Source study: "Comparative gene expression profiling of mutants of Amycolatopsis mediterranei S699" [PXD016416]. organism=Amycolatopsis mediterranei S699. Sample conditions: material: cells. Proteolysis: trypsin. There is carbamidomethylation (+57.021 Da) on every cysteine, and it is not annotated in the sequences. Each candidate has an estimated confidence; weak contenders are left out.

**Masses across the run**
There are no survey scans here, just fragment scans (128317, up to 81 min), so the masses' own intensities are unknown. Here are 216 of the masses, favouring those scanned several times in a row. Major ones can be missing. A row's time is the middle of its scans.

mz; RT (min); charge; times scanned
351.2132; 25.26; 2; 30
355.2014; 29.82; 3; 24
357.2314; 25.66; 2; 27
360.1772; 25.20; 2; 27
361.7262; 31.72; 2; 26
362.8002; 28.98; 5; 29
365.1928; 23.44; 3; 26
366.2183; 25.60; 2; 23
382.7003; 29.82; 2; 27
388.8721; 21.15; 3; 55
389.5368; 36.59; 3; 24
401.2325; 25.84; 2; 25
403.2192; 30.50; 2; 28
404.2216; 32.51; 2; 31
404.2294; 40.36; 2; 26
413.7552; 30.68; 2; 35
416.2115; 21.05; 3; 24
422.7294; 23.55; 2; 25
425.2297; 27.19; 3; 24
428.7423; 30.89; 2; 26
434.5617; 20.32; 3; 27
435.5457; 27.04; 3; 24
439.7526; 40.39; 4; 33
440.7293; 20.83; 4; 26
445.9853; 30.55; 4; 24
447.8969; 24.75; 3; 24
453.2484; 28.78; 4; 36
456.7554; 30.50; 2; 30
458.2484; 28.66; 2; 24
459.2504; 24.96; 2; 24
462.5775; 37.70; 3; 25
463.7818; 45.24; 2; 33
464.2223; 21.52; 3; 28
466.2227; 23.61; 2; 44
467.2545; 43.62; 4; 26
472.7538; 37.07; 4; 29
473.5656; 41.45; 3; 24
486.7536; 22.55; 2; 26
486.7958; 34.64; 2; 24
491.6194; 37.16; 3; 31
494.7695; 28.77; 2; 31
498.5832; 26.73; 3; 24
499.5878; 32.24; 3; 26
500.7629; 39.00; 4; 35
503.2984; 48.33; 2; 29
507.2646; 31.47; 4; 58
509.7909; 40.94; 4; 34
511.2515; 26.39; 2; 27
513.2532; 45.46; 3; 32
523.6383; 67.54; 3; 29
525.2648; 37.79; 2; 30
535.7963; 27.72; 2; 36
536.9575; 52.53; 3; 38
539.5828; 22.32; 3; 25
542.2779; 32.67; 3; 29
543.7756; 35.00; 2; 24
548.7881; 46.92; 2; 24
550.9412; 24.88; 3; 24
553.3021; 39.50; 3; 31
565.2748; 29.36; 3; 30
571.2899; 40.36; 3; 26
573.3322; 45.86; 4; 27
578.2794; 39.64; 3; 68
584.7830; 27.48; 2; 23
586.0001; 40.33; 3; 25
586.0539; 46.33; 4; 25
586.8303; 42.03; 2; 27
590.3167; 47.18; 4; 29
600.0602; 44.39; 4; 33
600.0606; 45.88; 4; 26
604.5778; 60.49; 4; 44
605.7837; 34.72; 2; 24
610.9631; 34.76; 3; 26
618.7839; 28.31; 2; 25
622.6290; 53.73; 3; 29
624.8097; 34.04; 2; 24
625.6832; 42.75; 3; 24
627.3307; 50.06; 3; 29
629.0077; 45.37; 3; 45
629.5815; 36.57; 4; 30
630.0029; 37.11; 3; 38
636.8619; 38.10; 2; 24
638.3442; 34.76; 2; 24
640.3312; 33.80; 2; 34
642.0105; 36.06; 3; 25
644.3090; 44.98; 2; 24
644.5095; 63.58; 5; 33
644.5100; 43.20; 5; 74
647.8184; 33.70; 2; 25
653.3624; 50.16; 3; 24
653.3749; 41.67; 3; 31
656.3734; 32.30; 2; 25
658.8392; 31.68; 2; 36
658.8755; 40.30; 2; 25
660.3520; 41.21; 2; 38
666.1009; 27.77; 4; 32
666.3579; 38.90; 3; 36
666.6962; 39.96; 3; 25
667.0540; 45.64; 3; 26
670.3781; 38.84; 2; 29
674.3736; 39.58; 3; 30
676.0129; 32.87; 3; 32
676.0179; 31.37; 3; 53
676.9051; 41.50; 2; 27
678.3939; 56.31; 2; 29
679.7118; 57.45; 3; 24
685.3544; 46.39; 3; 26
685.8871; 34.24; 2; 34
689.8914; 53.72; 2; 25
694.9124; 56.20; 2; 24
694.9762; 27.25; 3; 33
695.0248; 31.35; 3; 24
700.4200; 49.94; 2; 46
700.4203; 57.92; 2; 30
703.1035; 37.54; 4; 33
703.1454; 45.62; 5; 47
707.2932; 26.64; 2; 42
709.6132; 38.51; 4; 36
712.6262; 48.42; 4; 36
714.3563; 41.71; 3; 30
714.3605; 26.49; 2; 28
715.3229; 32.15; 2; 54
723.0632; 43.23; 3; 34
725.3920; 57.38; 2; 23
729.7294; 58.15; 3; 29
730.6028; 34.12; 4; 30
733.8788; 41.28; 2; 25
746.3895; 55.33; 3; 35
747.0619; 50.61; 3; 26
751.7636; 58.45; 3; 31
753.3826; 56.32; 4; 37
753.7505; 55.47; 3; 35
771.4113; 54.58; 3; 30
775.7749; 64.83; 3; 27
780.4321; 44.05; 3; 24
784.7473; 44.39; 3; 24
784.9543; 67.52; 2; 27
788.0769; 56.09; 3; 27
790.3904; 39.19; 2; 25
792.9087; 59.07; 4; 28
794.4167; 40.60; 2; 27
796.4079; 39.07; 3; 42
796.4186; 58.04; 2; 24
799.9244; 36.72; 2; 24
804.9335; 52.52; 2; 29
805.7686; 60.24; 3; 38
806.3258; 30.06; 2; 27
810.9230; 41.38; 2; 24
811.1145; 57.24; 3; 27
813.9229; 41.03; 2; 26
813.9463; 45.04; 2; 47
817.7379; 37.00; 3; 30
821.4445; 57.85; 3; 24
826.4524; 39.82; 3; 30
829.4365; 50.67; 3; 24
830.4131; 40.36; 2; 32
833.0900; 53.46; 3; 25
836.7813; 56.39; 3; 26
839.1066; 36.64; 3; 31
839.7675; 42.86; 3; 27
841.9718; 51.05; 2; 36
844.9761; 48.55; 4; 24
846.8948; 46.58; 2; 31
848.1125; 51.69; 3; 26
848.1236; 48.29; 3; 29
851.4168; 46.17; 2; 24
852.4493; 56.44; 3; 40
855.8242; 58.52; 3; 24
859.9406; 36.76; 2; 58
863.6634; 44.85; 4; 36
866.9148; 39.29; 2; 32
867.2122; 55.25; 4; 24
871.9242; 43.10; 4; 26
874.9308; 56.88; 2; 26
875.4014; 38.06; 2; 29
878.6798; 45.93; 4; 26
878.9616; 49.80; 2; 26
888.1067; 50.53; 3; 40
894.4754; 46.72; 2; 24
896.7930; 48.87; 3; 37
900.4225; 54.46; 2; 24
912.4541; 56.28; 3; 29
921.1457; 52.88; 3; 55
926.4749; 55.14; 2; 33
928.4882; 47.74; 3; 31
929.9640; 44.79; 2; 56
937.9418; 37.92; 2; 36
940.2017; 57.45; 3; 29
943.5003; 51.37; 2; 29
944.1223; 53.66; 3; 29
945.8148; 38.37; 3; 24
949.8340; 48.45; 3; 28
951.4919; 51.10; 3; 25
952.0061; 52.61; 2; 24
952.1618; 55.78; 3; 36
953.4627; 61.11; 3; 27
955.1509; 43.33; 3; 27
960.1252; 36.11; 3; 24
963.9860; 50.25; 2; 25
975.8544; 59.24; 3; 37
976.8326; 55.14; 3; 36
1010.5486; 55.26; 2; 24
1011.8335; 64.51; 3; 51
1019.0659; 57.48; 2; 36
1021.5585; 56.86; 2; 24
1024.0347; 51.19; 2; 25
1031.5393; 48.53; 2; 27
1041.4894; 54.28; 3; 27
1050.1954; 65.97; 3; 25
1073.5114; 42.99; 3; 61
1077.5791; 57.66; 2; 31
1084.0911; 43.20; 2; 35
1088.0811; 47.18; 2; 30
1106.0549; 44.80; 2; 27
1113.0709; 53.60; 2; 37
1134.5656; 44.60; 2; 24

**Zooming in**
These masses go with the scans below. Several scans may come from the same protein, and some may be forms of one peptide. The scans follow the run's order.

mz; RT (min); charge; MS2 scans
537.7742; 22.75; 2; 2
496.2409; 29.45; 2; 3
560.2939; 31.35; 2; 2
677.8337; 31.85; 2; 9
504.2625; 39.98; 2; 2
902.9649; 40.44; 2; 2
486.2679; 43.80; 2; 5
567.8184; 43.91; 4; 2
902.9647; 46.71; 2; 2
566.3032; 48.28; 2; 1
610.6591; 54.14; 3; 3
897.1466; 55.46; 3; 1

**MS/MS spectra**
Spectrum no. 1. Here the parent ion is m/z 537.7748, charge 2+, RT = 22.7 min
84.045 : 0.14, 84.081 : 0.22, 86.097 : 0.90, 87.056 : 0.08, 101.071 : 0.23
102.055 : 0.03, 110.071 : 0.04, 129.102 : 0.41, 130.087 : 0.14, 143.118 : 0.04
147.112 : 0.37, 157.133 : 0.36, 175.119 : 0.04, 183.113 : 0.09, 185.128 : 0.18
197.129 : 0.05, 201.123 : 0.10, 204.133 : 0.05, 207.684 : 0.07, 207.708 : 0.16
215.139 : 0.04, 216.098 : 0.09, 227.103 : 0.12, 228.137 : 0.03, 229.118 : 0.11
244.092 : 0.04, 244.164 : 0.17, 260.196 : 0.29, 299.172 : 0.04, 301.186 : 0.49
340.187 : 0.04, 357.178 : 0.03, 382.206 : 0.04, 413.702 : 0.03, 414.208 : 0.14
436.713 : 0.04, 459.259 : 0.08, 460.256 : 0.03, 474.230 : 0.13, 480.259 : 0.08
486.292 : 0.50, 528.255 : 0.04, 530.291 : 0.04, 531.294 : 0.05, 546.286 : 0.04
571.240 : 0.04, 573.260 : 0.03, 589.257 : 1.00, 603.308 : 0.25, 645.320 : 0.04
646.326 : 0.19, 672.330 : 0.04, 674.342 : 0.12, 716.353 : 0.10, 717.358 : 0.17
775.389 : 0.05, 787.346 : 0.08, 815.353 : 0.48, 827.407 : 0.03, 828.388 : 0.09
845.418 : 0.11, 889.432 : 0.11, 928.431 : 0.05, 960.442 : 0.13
Proposed sequence: DRTTDPEIK (very strong, 99%)
Annotation: 84.045 is imm(E-H2O), 84.081 is imm(K-NH3), 86.097 is imm(L/I), 102.055 is imm(E), 129.102 is y_1-H2O, 130.087 is y_1-NH3, 147.112 is y_1, 227.103 is int. PE, 260.196 is y_2, 340.187 is int. PEI, 474.230 is b_4, 480.259 is y_8^2, 486.292 is y_4, 571.240 is b_5-H2O, 589.257 is b_5, 815.353 is b_7, 928.431 is b_8
Probable second peptide in the scan: ALNTAGSGTPGK (2+), giving 185.128 is b_2, 204.133 is y_2, 299.172 is b_3, 301.186 is y_3, 546.286 is y_6, 603.308 is y_7, 672.330 is b_8, 674.342 is y_8, 775.389 is y_9, 889.432 is y_10

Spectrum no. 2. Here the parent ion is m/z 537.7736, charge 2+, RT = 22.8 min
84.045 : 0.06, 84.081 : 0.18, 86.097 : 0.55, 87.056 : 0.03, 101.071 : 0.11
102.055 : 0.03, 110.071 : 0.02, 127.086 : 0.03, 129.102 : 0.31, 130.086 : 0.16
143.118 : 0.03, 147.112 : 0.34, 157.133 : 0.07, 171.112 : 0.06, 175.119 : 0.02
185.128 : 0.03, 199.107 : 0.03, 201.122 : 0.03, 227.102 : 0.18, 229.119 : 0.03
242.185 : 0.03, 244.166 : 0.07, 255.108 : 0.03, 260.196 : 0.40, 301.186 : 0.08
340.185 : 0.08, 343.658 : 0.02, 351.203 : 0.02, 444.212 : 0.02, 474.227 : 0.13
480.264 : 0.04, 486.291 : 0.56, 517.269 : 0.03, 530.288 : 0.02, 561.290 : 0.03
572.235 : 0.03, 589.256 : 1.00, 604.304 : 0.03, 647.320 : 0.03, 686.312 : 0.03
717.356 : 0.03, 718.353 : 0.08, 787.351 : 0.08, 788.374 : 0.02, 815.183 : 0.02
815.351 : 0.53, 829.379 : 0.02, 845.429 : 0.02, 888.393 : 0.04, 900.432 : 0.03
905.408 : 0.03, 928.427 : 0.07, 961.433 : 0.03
The same precursor as scan 1 and at about the same time. Recurring here: that scan's b_4, b_5, b_7, b_8, y_1, y_2, y_4 and y_8^2.
Proposed sequence: DRTTDPEIK (very strong, 99%)
Annotation: 84.045 is imm(E-H2O), 84.081 is imm(K-NH3), 86.097 is imm(L/I), 102.055 is imm(E), 129.102 is y_1-H2O, 130.086 is y_1-NH3, 147.112 is y_1, 199.107 is int. PE-CO, 227.102 is int. PE, 242.185 is y_2-H2O, 255.108 is b_2-NH3, 260.196 is y_2, 340.185 is int. PEI, 343.658 is b_6^2, 474.227 is b_4, 480.264 is y_8^2, 486.291 is y_4, 572.235 is b_5-NH3, 589.256 is b_5, 686.312 is b_6, 787.351 is a_7, 815.351 is b_7, 928.427 is b_8

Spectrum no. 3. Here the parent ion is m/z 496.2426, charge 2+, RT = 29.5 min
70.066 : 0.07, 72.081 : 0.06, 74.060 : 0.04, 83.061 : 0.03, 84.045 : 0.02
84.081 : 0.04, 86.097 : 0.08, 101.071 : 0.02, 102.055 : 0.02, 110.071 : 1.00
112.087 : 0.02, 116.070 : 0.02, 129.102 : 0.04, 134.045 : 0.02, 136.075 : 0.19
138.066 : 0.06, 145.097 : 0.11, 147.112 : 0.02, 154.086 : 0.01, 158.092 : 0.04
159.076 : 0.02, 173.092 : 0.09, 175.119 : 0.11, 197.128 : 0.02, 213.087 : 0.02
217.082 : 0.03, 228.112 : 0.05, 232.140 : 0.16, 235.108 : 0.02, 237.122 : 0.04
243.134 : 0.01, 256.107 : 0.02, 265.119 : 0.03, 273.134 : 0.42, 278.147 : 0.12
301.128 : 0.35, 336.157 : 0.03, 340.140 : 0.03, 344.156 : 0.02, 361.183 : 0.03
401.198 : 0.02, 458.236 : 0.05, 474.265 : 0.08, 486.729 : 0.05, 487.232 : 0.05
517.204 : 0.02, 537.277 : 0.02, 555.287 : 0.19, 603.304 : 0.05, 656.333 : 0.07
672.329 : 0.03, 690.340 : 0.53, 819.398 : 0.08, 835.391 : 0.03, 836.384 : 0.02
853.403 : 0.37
Proposed sequence: TAYTPPADR (strong, 90%)
Annotation: 70.066 is imm(P), 74.060 is a_1, 112.087 is imm(R-NH3), 136.075 is imm(Y), 145.097 is a_2, 158.092 is y_1-NH3, 173.092 is b_2, 175.119 is y_1, 278.147 is y_5^2, 336.157 is b_3, 344.156 is y_3-NH3, 361.183 is y_3, 401.198 is y_7-H2O^2, 458.236 is y_4, 537.277 is y_5-H2O, 555.287 is y_5, 656.333 is y_6, 819.398 is y_7

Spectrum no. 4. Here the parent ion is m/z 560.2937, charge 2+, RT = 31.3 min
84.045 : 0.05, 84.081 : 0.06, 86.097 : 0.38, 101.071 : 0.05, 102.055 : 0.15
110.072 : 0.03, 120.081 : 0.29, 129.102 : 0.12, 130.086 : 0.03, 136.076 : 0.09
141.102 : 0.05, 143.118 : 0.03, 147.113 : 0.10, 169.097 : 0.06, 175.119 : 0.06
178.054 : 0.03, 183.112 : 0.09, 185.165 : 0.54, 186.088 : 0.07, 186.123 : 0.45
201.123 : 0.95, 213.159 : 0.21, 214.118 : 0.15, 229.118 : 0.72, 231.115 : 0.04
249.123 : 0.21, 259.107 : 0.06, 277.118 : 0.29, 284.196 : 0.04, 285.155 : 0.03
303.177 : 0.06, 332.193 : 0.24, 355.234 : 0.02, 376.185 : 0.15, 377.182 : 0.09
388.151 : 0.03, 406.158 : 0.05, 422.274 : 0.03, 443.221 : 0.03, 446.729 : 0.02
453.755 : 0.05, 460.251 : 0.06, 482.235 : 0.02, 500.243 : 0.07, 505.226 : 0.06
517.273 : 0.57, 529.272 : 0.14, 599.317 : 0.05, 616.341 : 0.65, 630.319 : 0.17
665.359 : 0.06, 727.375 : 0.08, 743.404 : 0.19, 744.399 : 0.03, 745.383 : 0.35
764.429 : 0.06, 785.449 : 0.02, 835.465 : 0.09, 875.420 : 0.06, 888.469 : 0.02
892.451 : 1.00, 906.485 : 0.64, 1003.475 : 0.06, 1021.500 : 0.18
Proposed sequence: NVYLTPEQR (very strong, 99%)
Annotation: 84.045 is imm(E-H2O), 86.097 is imm(L/I), 101.071 is imm(Q), 102.055 is imm(E), 136.076 is imm(Y), 175.119 is y_1, 186.123 is a_2, 214.118 is b_2, 303.177 is y_2, 377.182 is b_3, 529.272 is y_4, 630.319 is y_5, 743.404 is y_6
Probable second peptide in the scan: LVAAVNEFKK (2+), giving 147.113 is y_1, 213.159 is b_2, 284.196 is b_3, 355.234 is b_4, 422.274 is y_3, 665.359 is y_5, 764.429 is y_6, 835.465 is y_7

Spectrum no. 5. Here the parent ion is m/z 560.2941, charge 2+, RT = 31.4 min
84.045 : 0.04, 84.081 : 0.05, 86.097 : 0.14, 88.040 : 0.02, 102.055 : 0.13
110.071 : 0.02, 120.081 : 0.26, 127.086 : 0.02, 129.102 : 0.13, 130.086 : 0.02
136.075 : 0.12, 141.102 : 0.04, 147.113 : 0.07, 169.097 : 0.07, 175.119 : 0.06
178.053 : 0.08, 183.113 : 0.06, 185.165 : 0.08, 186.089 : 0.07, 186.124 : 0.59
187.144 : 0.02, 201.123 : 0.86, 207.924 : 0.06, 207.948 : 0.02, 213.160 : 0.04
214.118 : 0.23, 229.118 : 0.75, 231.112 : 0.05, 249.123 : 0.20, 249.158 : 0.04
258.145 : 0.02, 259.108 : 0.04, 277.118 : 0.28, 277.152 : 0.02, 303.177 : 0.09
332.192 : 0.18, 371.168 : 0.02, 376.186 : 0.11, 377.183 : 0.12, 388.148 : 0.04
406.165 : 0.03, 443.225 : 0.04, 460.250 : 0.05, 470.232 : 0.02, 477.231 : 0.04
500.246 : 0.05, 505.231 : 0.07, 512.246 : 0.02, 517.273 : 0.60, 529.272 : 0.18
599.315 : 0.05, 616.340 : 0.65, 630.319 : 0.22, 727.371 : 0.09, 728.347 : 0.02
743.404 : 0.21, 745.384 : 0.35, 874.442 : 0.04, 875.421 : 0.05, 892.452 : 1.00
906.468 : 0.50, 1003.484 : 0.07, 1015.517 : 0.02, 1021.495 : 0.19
The same precursor as scan 4 and at about the same time. The peaks in common include that scan's b_2, b_3, y_1, y_2, y_4, y_5 and y_6.
Proposed sequence: NVYLTPEQR (very strong, 99%)
Annotation: 84.045 is imm(E-H2O), 86.097 is imm(L/I), 102.055 is imm(E), 136.075 is imm(Y), 175.119 is y_1, 186.124 is a_2, 214.118 is b_2, 303.177 is y_2, 377.183 is b_3, 512.246 is y_4-NH3, 529.272 is y_4, 630.319 is y_5, 743.404 is y_6, 906.468 is y_7

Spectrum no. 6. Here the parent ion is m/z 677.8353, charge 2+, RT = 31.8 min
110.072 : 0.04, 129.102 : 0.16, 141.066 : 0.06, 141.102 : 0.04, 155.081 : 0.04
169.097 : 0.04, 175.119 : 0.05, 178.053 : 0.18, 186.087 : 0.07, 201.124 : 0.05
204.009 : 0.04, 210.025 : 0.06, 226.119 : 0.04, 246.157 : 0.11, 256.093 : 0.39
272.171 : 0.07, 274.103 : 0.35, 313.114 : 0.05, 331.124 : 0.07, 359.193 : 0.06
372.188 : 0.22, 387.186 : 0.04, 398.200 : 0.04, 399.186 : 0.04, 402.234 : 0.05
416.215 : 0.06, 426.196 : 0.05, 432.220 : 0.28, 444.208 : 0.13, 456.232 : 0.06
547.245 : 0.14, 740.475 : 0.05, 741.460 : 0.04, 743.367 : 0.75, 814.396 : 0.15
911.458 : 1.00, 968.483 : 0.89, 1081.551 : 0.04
Proposed sequence: GTDLGPAPVDGEAR (very strong, 99%)
Annotation: 141.066 is b_2-H2O, 141.102 is int. PA-CO, 155.081 is int. GP, 169.097 is int. PA, 175.119 is y_1, 226.119 is int. GPA, 246.157 is y_2, 256.093 is b_3-H2O, 274.103 is b_3, 359.193 is a_4, 372.188 is y_7^2, 387.186 is b_4, 399.186 is y_8-NH3^2, 416.215 is a_5, 426.196 is b_5-H2O, 432.220 is y_4, 444.208 is b_5, 456.232 is y_9^2, 547.245 is y_5, 743.367 is y_7, 814.396 is y_8, 911.458 is y_9, 968.483 is y_10, 1081.551 is y_11

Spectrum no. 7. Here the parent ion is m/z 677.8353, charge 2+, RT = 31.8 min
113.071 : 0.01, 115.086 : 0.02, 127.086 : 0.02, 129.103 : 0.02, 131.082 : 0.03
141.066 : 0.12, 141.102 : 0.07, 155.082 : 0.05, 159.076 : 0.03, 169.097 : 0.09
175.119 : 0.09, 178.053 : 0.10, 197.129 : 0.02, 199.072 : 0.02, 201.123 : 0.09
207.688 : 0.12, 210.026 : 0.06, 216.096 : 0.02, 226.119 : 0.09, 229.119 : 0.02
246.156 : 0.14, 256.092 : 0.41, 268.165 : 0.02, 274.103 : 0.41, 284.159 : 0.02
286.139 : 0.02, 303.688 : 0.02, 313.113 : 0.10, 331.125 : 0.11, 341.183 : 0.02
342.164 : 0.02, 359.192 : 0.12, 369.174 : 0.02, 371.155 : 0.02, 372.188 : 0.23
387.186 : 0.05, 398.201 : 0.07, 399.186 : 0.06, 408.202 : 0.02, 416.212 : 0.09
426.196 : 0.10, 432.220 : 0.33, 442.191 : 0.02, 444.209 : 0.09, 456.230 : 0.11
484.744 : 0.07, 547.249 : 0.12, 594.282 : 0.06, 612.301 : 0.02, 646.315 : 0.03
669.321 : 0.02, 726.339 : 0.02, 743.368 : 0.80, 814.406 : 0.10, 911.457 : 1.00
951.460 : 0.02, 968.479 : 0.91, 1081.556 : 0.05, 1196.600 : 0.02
The same precursor as scan 6 and at about the same time. Recurring here: scan 6's y_5, y_7, y_7^2, y_8, y_9, y_9^2, y_10 and y_11.
Proposed sequence: GTDLGPAPVDGEAR (very strong, 99%)
Annotation: 127.086 is int. GP-CO, 131.082 is a_2, 141.066 is b_2-H2O, 141.102 is int. PA-CO, 155.082 is int. GP, 159.076 is b_2, 169.097 is int. PA, 175.119 is y_1, 197.129 is int. PV, 201.123 is int. DL-CO, 226.119 is int. GPA, 229.119 is int. DL, 246.156 is y_2, 256.092 is b_3-H2O, 268.165 is int. LGP, 274.103 is b_3, 286.139 is int. DLG, 359.192 is a_4, 369.174 is b_4-H2O, 372.188 is y_7^2, 387.186 is b_4, 416.212 is a_5, 426.196 is b_5-H2O, 432.220 is y_4, 444.209 is b_5, 456.230 is y_9^2, 484.744 is y_10^2, 547.249 is y_5, 594.282 is b_7-H2O, 612.301 is b_7, 646.315 is y_6, 669.321 is parent-NH3^2, 726.339 is y_7-NH3, 743.368 is y_7, 814.406 is y_8, 911.457 is y_9, 951.460 is y_10-NH3, 968.479 is y_10, 1081.556 is y_11, 1196.600 is y_12

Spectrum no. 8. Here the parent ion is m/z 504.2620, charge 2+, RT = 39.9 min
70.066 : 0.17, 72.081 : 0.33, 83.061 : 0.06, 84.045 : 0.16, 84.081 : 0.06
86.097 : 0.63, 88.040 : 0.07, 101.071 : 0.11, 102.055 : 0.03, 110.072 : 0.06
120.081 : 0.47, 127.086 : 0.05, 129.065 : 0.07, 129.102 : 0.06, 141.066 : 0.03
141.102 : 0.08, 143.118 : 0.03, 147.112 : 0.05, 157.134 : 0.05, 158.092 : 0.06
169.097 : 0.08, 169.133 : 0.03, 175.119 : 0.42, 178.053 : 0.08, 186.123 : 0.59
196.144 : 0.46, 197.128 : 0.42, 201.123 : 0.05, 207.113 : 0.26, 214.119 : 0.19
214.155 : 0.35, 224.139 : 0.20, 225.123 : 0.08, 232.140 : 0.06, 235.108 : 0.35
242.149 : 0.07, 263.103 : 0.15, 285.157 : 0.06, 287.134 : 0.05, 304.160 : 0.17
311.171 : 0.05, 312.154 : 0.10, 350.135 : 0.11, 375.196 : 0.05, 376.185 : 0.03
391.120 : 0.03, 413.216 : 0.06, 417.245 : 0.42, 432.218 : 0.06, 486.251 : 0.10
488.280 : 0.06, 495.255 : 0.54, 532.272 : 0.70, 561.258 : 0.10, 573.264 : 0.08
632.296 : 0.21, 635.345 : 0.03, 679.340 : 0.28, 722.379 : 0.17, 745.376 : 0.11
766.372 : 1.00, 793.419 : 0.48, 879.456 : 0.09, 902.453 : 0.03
Proposed sequence: QLSFDIER (very strong, 99%)
Annotation: 84.045 is imm(E-H2O), 86.097 is imm(L/I), 88.040 is imm(D), 101.071 is a_1, 102.055 is imm(E), 120.081 is imm(F), 158.092 is y_1-NH3, 175.119 is y_1, 201.123 is int. LS, 207.113 is int. SF-CO, 214.155 is a_2, 224.139 is b_2-H2O, 225.123 is b_2-NH3, 235.108 is int. SF, 242.149 is b_2, 263.103 is int. FD, 287.134 is y_2-NH3, 304.160 is y_2, 311.171 is b_3-H2O, 312.154 is b_3-NH3, 350.135 is int. SFD, 376.185 is int. FDI, 417.245 is y_3, 495.255 is parent-H2O^2, 532.272 is y_4, 573.264 is b_5-H2O, 679.340 is y_5, 766.372 is y_6, 879.456 is y_7
Probable second peptide in the scan: NVASFLAER (2+), giving 214.119 is b_2, 285.157 is b_3, 375.196 is y_3, 488.280 is y_4, 722.379 is y_6, 793.419 is y_7

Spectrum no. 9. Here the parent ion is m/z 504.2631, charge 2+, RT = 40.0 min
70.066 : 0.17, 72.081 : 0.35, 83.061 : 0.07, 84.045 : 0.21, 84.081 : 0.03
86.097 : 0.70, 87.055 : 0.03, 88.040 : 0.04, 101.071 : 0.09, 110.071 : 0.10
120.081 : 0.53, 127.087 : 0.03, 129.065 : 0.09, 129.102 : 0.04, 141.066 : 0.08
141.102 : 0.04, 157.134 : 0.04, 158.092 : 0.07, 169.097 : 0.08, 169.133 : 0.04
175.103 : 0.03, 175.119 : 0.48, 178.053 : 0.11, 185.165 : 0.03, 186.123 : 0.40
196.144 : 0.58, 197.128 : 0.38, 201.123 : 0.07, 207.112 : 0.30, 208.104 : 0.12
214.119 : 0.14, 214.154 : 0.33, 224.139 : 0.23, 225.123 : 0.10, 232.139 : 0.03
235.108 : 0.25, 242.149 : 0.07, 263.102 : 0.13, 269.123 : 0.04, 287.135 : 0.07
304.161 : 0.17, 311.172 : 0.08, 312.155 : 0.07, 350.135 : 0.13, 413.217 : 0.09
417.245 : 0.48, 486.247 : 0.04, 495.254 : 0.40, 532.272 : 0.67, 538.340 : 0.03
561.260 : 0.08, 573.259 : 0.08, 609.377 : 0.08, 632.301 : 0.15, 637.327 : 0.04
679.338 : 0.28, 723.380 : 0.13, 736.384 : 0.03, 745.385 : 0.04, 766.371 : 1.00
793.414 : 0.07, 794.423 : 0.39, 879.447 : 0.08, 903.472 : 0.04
The same precursor as scan 8 and at about the same time. Recurring here: scan 8's b_2, y_1, y_2, y_3, y_4, y_5, y_6 and y_7.
Proposed sequence: QLSFDIER (very strong, 99%)
Annotation: 84.045 is imm(E-H2O), 86.097 is imm(L/I), 88.040 is imm(D), 101.071 is a_1, 120.081 is imm(F), 158.092 is y_1-NH3, 175.119 is y_1, 201.123 is int. LS, 207.112 is int. SF-CO, 214.154 is a_2, 224.139 is b_2-H2O, 225.123 is b_2-NH3, 235.108 is int. SF, 242.149 is b_2, 263.102 is int. FD, 287.135 is y_2-NH3, 304.161 is y_2, 311.172 is b_3-H2O, 312.155 is b_3-NH3, 350.135 is int. SFD, 417.245 is y_3, 495.254 is parent-H2O^2, 532.272 is y_4, 679.338 is y_5, 766.371 is y_6, 879.447 is y_7

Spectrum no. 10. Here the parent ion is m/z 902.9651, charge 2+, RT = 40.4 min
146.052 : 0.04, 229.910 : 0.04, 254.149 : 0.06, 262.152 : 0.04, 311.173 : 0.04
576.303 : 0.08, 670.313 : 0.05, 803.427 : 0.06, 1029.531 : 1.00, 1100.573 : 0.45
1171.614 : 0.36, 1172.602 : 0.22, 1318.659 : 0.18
Proposed sequence: GTLNTFAAPEQVSQVSR (strong, 90%)
Annotation: 254.149 is b_3-H2O, 262.152 is y_2, 576.303 is y_5, 803.427 is y_7, 1029.531 is y_9, 1100.573 is y_10, 1171.614 is y_11, 1318.659 is y_12

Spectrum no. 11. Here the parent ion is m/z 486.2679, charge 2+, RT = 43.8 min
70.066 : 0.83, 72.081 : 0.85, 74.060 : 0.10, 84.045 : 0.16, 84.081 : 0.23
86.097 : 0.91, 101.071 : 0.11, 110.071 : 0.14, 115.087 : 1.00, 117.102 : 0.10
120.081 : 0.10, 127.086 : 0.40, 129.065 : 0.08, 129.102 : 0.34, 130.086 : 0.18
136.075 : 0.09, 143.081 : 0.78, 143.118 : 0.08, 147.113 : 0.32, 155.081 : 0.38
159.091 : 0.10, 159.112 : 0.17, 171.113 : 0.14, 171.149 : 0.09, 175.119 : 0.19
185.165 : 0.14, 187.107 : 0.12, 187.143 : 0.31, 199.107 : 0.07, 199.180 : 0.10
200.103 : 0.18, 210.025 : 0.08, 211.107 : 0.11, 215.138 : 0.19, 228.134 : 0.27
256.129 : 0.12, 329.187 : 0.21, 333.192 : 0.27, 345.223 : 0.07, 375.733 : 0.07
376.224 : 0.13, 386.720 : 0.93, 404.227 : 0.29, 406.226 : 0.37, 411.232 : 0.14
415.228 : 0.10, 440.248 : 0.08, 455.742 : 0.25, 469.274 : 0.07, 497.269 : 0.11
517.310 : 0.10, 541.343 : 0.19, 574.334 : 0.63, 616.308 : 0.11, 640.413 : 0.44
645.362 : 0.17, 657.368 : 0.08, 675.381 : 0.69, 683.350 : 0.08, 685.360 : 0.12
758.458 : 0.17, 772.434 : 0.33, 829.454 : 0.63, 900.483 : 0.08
Proposed sequence: AAGPTGLAWK (very strong, 99%)
Annotation: 70.066 is imm(P), 74.060 is imm(T), 84.081 is imm(K-NH3), 86.097 is imm(L/I), 101.071 is int. AG-CO, 115.087 is a_2, 127.086 is int. GP-CO, 129.065 is int. AG, 129.102 is y_1-H2O, 130.086 is y_1-NH3, 143.081 is b_2, 143.118 is int. GL-CO, 147.113 is y_1, 155.081 is int. GP, 159.091 is imm(W), 171.113 is int. GL, 199.107 is int. PT, 200.103 is b_3, 256.129 is int. GPT, 329.187 is y_6-H2O^2, 333.192 is y_2, 386.720 is y_7^2, 404.227 is y_3, 406.226 is y_8-H2O^2, 415.228 is y_8^2, 440.248 is int. PTGLA, 517.310 is y_4, 574.334 is y_5, 657.368 is y_6-H2O, 675.381 is y_6, 772.434 is y_7, 829.454 is y_8

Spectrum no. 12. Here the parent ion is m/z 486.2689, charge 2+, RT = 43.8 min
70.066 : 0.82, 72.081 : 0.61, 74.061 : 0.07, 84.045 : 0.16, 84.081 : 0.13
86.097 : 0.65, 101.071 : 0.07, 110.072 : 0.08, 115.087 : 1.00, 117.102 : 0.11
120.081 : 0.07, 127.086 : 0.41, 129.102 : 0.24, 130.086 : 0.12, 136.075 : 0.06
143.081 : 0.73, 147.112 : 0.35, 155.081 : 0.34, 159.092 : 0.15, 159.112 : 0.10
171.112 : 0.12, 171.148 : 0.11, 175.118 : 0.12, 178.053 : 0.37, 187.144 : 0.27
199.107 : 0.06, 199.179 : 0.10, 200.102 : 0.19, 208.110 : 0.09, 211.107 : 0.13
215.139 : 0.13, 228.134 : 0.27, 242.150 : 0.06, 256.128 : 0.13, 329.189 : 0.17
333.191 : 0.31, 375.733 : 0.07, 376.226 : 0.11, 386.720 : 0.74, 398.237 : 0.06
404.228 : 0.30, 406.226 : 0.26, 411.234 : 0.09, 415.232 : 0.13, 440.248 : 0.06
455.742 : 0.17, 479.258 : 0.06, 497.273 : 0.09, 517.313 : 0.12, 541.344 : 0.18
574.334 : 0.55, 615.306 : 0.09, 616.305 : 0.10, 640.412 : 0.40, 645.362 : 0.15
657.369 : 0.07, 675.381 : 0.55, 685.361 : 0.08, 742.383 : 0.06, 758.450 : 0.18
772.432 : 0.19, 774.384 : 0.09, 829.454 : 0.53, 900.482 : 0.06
The same precursor as scan 11 and at about the same time. Recurring here: that scan's y_3, y_4, y_5, y_6, y_7, y_7^2, y_8 and y_8^2.
Proposed sequence: AAGPTGLAWK (very strong, 99%)
Annotation: 70.066 is imm(P), 74.061 is imm(T), 84.081 is imm(K-NH3), 86.097 is imm(L/I), 115.087 is a_2, 127.086 is int. GP-CO, 129.102 is y_1-H2O, 130.086 is y_1-NH3, 143.081 is b_2, 147.112 is y_1, 155.081 is int. GP, 159.092 is imm(W), 171.112 is int. GL, 199.107 is int. PT, 200.102 is b_3, 242.150 is int. GLA, 256.128 is int. GPT, 329.189 is y_6-H2O^2, 333.191 is y_2, 386.720 is y_7^2, 404.228 is y_3, 406.226 is y_8-H2O^2, 415.232 is y_8^2, 440.248 is int. PTGLA, 517.313 is y_4, 574.334 is y_5, 657.369 is y_6-H2O, 675.381 is y_6, 772.432 is y_7, 829.454 is y_8

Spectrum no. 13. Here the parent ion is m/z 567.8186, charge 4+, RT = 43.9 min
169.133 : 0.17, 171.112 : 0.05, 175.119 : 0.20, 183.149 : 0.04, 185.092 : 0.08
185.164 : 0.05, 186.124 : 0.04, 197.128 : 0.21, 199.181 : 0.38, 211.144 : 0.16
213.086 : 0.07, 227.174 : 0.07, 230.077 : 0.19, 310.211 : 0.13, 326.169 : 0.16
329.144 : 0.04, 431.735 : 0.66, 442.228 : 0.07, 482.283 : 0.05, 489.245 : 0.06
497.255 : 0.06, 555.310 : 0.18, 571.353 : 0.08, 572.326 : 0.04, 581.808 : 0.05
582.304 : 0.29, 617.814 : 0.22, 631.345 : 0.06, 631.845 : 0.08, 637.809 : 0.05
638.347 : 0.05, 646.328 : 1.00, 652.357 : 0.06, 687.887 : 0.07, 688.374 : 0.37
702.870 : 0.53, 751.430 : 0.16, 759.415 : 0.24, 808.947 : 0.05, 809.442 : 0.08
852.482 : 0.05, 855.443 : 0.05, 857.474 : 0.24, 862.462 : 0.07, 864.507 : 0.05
Proposed sequence: LIDNVPVLLGASVDHPARPER (very strong, 99%)
Annotation: 169.133 is int. VP-CO, 171.112 is int. LG, 175.119 is y_1, 197.128 is int. VP, 199.181 is a_2, 227.174 is b_2, 230.077 is int. DN, 310.211 is int. PVL, 329.144 is int. DNV, 431.735 is y_7^2, 442.228 is int. IDNV, 489.245 is y_8^2, 555.310 is b_5, 582.304 is y_10^2, 617.814 is y_11^2, 637.809 is y_12-NH3^2, 646.328 is y_12^2, 652.357 is b_6, 702.870 is y_13^2, 751.430 is b_7, 759.415 is y_14^2, 808.947 is y_15^2, 857.474 is y_16^2, 862.462 is y_7, 864.507 is b_8

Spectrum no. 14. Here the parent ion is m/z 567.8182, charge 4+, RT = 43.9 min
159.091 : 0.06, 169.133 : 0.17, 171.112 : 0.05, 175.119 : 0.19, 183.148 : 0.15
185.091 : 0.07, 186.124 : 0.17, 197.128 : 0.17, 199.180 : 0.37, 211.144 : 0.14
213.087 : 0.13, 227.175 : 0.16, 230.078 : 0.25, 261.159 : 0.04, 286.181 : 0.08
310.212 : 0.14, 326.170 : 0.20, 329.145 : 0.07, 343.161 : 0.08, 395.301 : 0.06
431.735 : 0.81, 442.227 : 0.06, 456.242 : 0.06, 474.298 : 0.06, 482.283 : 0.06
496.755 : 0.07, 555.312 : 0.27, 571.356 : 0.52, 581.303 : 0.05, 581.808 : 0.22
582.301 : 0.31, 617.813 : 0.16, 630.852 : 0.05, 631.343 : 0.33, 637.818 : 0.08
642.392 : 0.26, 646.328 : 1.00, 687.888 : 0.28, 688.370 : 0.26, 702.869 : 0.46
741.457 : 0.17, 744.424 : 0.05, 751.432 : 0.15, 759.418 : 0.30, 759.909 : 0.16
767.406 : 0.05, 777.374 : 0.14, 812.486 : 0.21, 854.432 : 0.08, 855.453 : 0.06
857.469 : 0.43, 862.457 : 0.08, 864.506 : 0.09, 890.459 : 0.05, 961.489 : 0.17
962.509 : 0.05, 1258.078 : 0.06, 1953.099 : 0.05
Same precursor as scan 13 and at about the same time. Shared peaks include scan 13's y_7, y_7^2, y_10^2, y_11^2, y_12^2, y_13^2, y_14^2 and y_16^2.
Proposed sequence: LIDNVPVLLGASVDHPARPER (very strong, 99%)
Annotation: 169.133 is int. VP-CO, 171.112 is int. LG, 175.119 is y_1, 197.128 is int. VP, 199.180 is a_2, 227.175 is b_2, 230.078 is int. DN, 310.212 is int. PVL, 329.145 is int. DNV, 343.161 is int. IDN, 431.735 is y_7^2, 442.227 is int. IDNV, 456.242 is b_4, 555.312 is b_5, 582.301 is y_10^2, 617.813 is y_11^2, 637.818 is y_12-NH3^2, 646.328 is y_12^2, 702.869 is y_13^2, 751.432 is b_7, 759.418 is y_14^2, 857.469 is y_16^2, 862.457 is y_7, 864.506 is b_8

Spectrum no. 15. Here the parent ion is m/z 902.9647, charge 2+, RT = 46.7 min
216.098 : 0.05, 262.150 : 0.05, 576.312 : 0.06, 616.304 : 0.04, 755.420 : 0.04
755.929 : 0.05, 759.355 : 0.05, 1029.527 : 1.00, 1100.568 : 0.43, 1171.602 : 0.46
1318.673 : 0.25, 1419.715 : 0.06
Same precursor as scan 10, but 6 min later. The peaks in common include scan 10's y_2, y_5, y_9, y_10, y_11 and y_12.
Proposed sequence: GTLNTFAAPEQVSQVSR (strong, 90%)
Annotation: 216.098 is int. NT, 262.150 is y_2, 576.312 is y_5, 616.304 is b_6-H2O, 1029.527 is y_9, 1100.568 is y_10, 1171.602 is y_11, 1318.673 is y_12, 1419.715 is y_13

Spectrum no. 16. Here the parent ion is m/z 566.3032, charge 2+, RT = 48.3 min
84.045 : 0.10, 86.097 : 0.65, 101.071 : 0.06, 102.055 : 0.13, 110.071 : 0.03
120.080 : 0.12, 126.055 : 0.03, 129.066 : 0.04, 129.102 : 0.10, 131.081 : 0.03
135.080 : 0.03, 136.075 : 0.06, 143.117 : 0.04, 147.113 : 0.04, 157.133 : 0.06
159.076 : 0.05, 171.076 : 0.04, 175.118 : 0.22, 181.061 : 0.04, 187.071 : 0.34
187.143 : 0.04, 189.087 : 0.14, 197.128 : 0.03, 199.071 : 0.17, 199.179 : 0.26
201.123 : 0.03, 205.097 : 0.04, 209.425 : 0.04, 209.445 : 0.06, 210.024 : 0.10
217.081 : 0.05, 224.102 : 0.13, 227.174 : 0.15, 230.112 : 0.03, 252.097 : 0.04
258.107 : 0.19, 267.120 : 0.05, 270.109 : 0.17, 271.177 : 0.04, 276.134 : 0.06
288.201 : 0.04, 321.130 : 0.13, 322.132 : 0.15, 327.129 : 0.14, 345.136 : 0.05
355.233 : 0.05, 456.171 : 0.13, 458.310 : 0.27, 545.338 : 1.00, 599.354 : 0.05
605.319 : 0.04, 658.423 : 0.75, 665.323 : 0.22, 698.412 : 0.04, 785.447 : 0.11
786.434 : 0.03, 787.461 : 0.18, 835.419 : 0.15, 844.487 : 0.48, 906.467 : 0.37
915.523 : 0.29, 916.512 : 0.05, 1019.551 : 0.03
Proposed sequence: ESAGEISGLLR (very strong, 99%)
Annotation: 84.045 is imm(E-H2O), 86.097 is imm(L/I), 101.071 is int. AG-CO, 102.055 is a_1, 129.066 is int. AG, 131.081 is int. SA-CO, 159.076 is int. SA, 175.118 is y_1, 187.071 is int. GE, 189.087 is a_2, 199.071 is b_2-H2O, 201.123 is int. IS, 217.081 is b_2, 258.107 is int. AGE, 270.109 is b_3-H2O, 271.177 is y_2-NH3, 288.201 is y_2, 327.129 is b_4-H2O, 345.136 is b_4, 456.171 is b_5-H2O, 458.310 is y_4, 545.338 is y_5, 658.423 is y_6, 787.461 is y_7, 844.487 is y_8, 915.523 is y_9
Probable second peptide in the scan: LLAGIYEPTR (2+), giving 227.174 is b_2, 355.233 is b_4, 665.323 is y_5, 906.467 is y_8, 1019.551 is y_9

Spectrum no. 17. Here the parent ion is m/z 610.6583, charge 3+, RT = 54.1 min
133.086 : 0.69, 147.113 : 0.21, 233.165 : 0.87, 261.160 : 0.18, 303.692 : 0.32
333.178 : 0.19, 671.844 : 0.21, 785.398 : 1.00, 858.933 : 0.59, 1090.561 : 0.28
Proposed sequence: LFNLLRPDYAFFGEK (strong, 90%)
Annotation: 147.113 is y_1, 233.165 is a_2, 261.160 is b_2, 333.178 is y_3, 671.844 is y_11^2, 785.398 is y_13^2, 858.933 is y_14^2

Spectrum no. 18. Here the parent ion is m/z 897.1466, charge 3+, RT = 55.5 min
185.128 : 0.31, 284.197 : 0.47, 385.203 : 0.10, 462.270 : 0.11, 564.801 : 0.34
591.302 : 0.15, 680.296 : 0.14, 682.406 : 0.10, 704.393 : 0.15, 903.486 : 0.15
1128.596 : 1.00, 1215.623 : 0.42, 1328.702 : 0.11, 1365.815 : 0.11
Proposed sequence: ALVVADLPFGSYQLSPQQALETSVR (strong, 90%)
Annotation: 185.128 is b_2, 284.197 is b_3, 462.270 is y_4, 564.801 is y_10^2, 591.302 is y_5, 680.296 is int. PFGSYQ, 682.406 is b_7, 704.393 is y_6, 903.486 is y_8, 1128.596 is y_10, 1215.623 is y_11, 1328.702 is y_12

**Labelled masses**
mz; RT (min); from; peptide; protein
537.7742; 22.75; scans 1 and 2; DRTTDPEIK; DUF305 domain-containing protein (A0A9R0UCX0)
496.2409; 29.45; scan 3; TAYTPPADR; crgA
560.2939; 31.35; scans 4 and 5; NVYLTPEQR; panC
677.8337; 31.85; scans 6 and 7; GTDLGPAPVDGEAR; panC
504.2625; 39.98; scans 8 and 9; QLSFDIER; DUF305 domain-containing protein (A0A9R0UCX0)
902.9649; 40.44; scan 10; GTLNTFAAPEQVSQVSR; panC
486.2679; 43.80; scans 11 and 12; AAGPTGLAWK; crgA
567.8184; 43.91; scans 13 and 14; LIDNVPVLLGASVDHPARPER; panC
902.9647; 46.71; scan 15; GTLNTFAAPEQVSQVSR; panC
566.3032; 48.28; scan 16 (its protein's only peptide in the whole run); ESAGEISGLLR; DUF6630 domain-containing protein (A0A9R0U8F9) (rests on one peptide)
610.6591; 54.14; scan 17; LFNLLRPDYAFFGEK; panC
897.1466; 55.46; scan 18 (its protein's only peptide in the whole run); ALVVADLPFGSYQLSPQQALETSVR; panB (rests on one peptide)

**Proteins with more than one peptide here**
- Scans 1, 2, 8 and 9: 2 peptides of DUF305 domain-containing protein (RAM_40060, A0A9R0UCX0). These scans cover residues 83-99 of its 237 residues.
- Scans 3, 11 and 12: 2 peptides of Cell division protein CrgA (crgA, A0A9R0U4I8). These scans cover residues 10-18 and 26-35 of its 88 residues.
- Scans 4, 5, 6, 7, 10, 13, 14, 15 and 17: 5 peptides of Pantothenate synthetase (panC, A0A9R0P708). These scans cover residues 9-25, 146-160, 199-207, 254-267 and 279-299 of its 303 residues.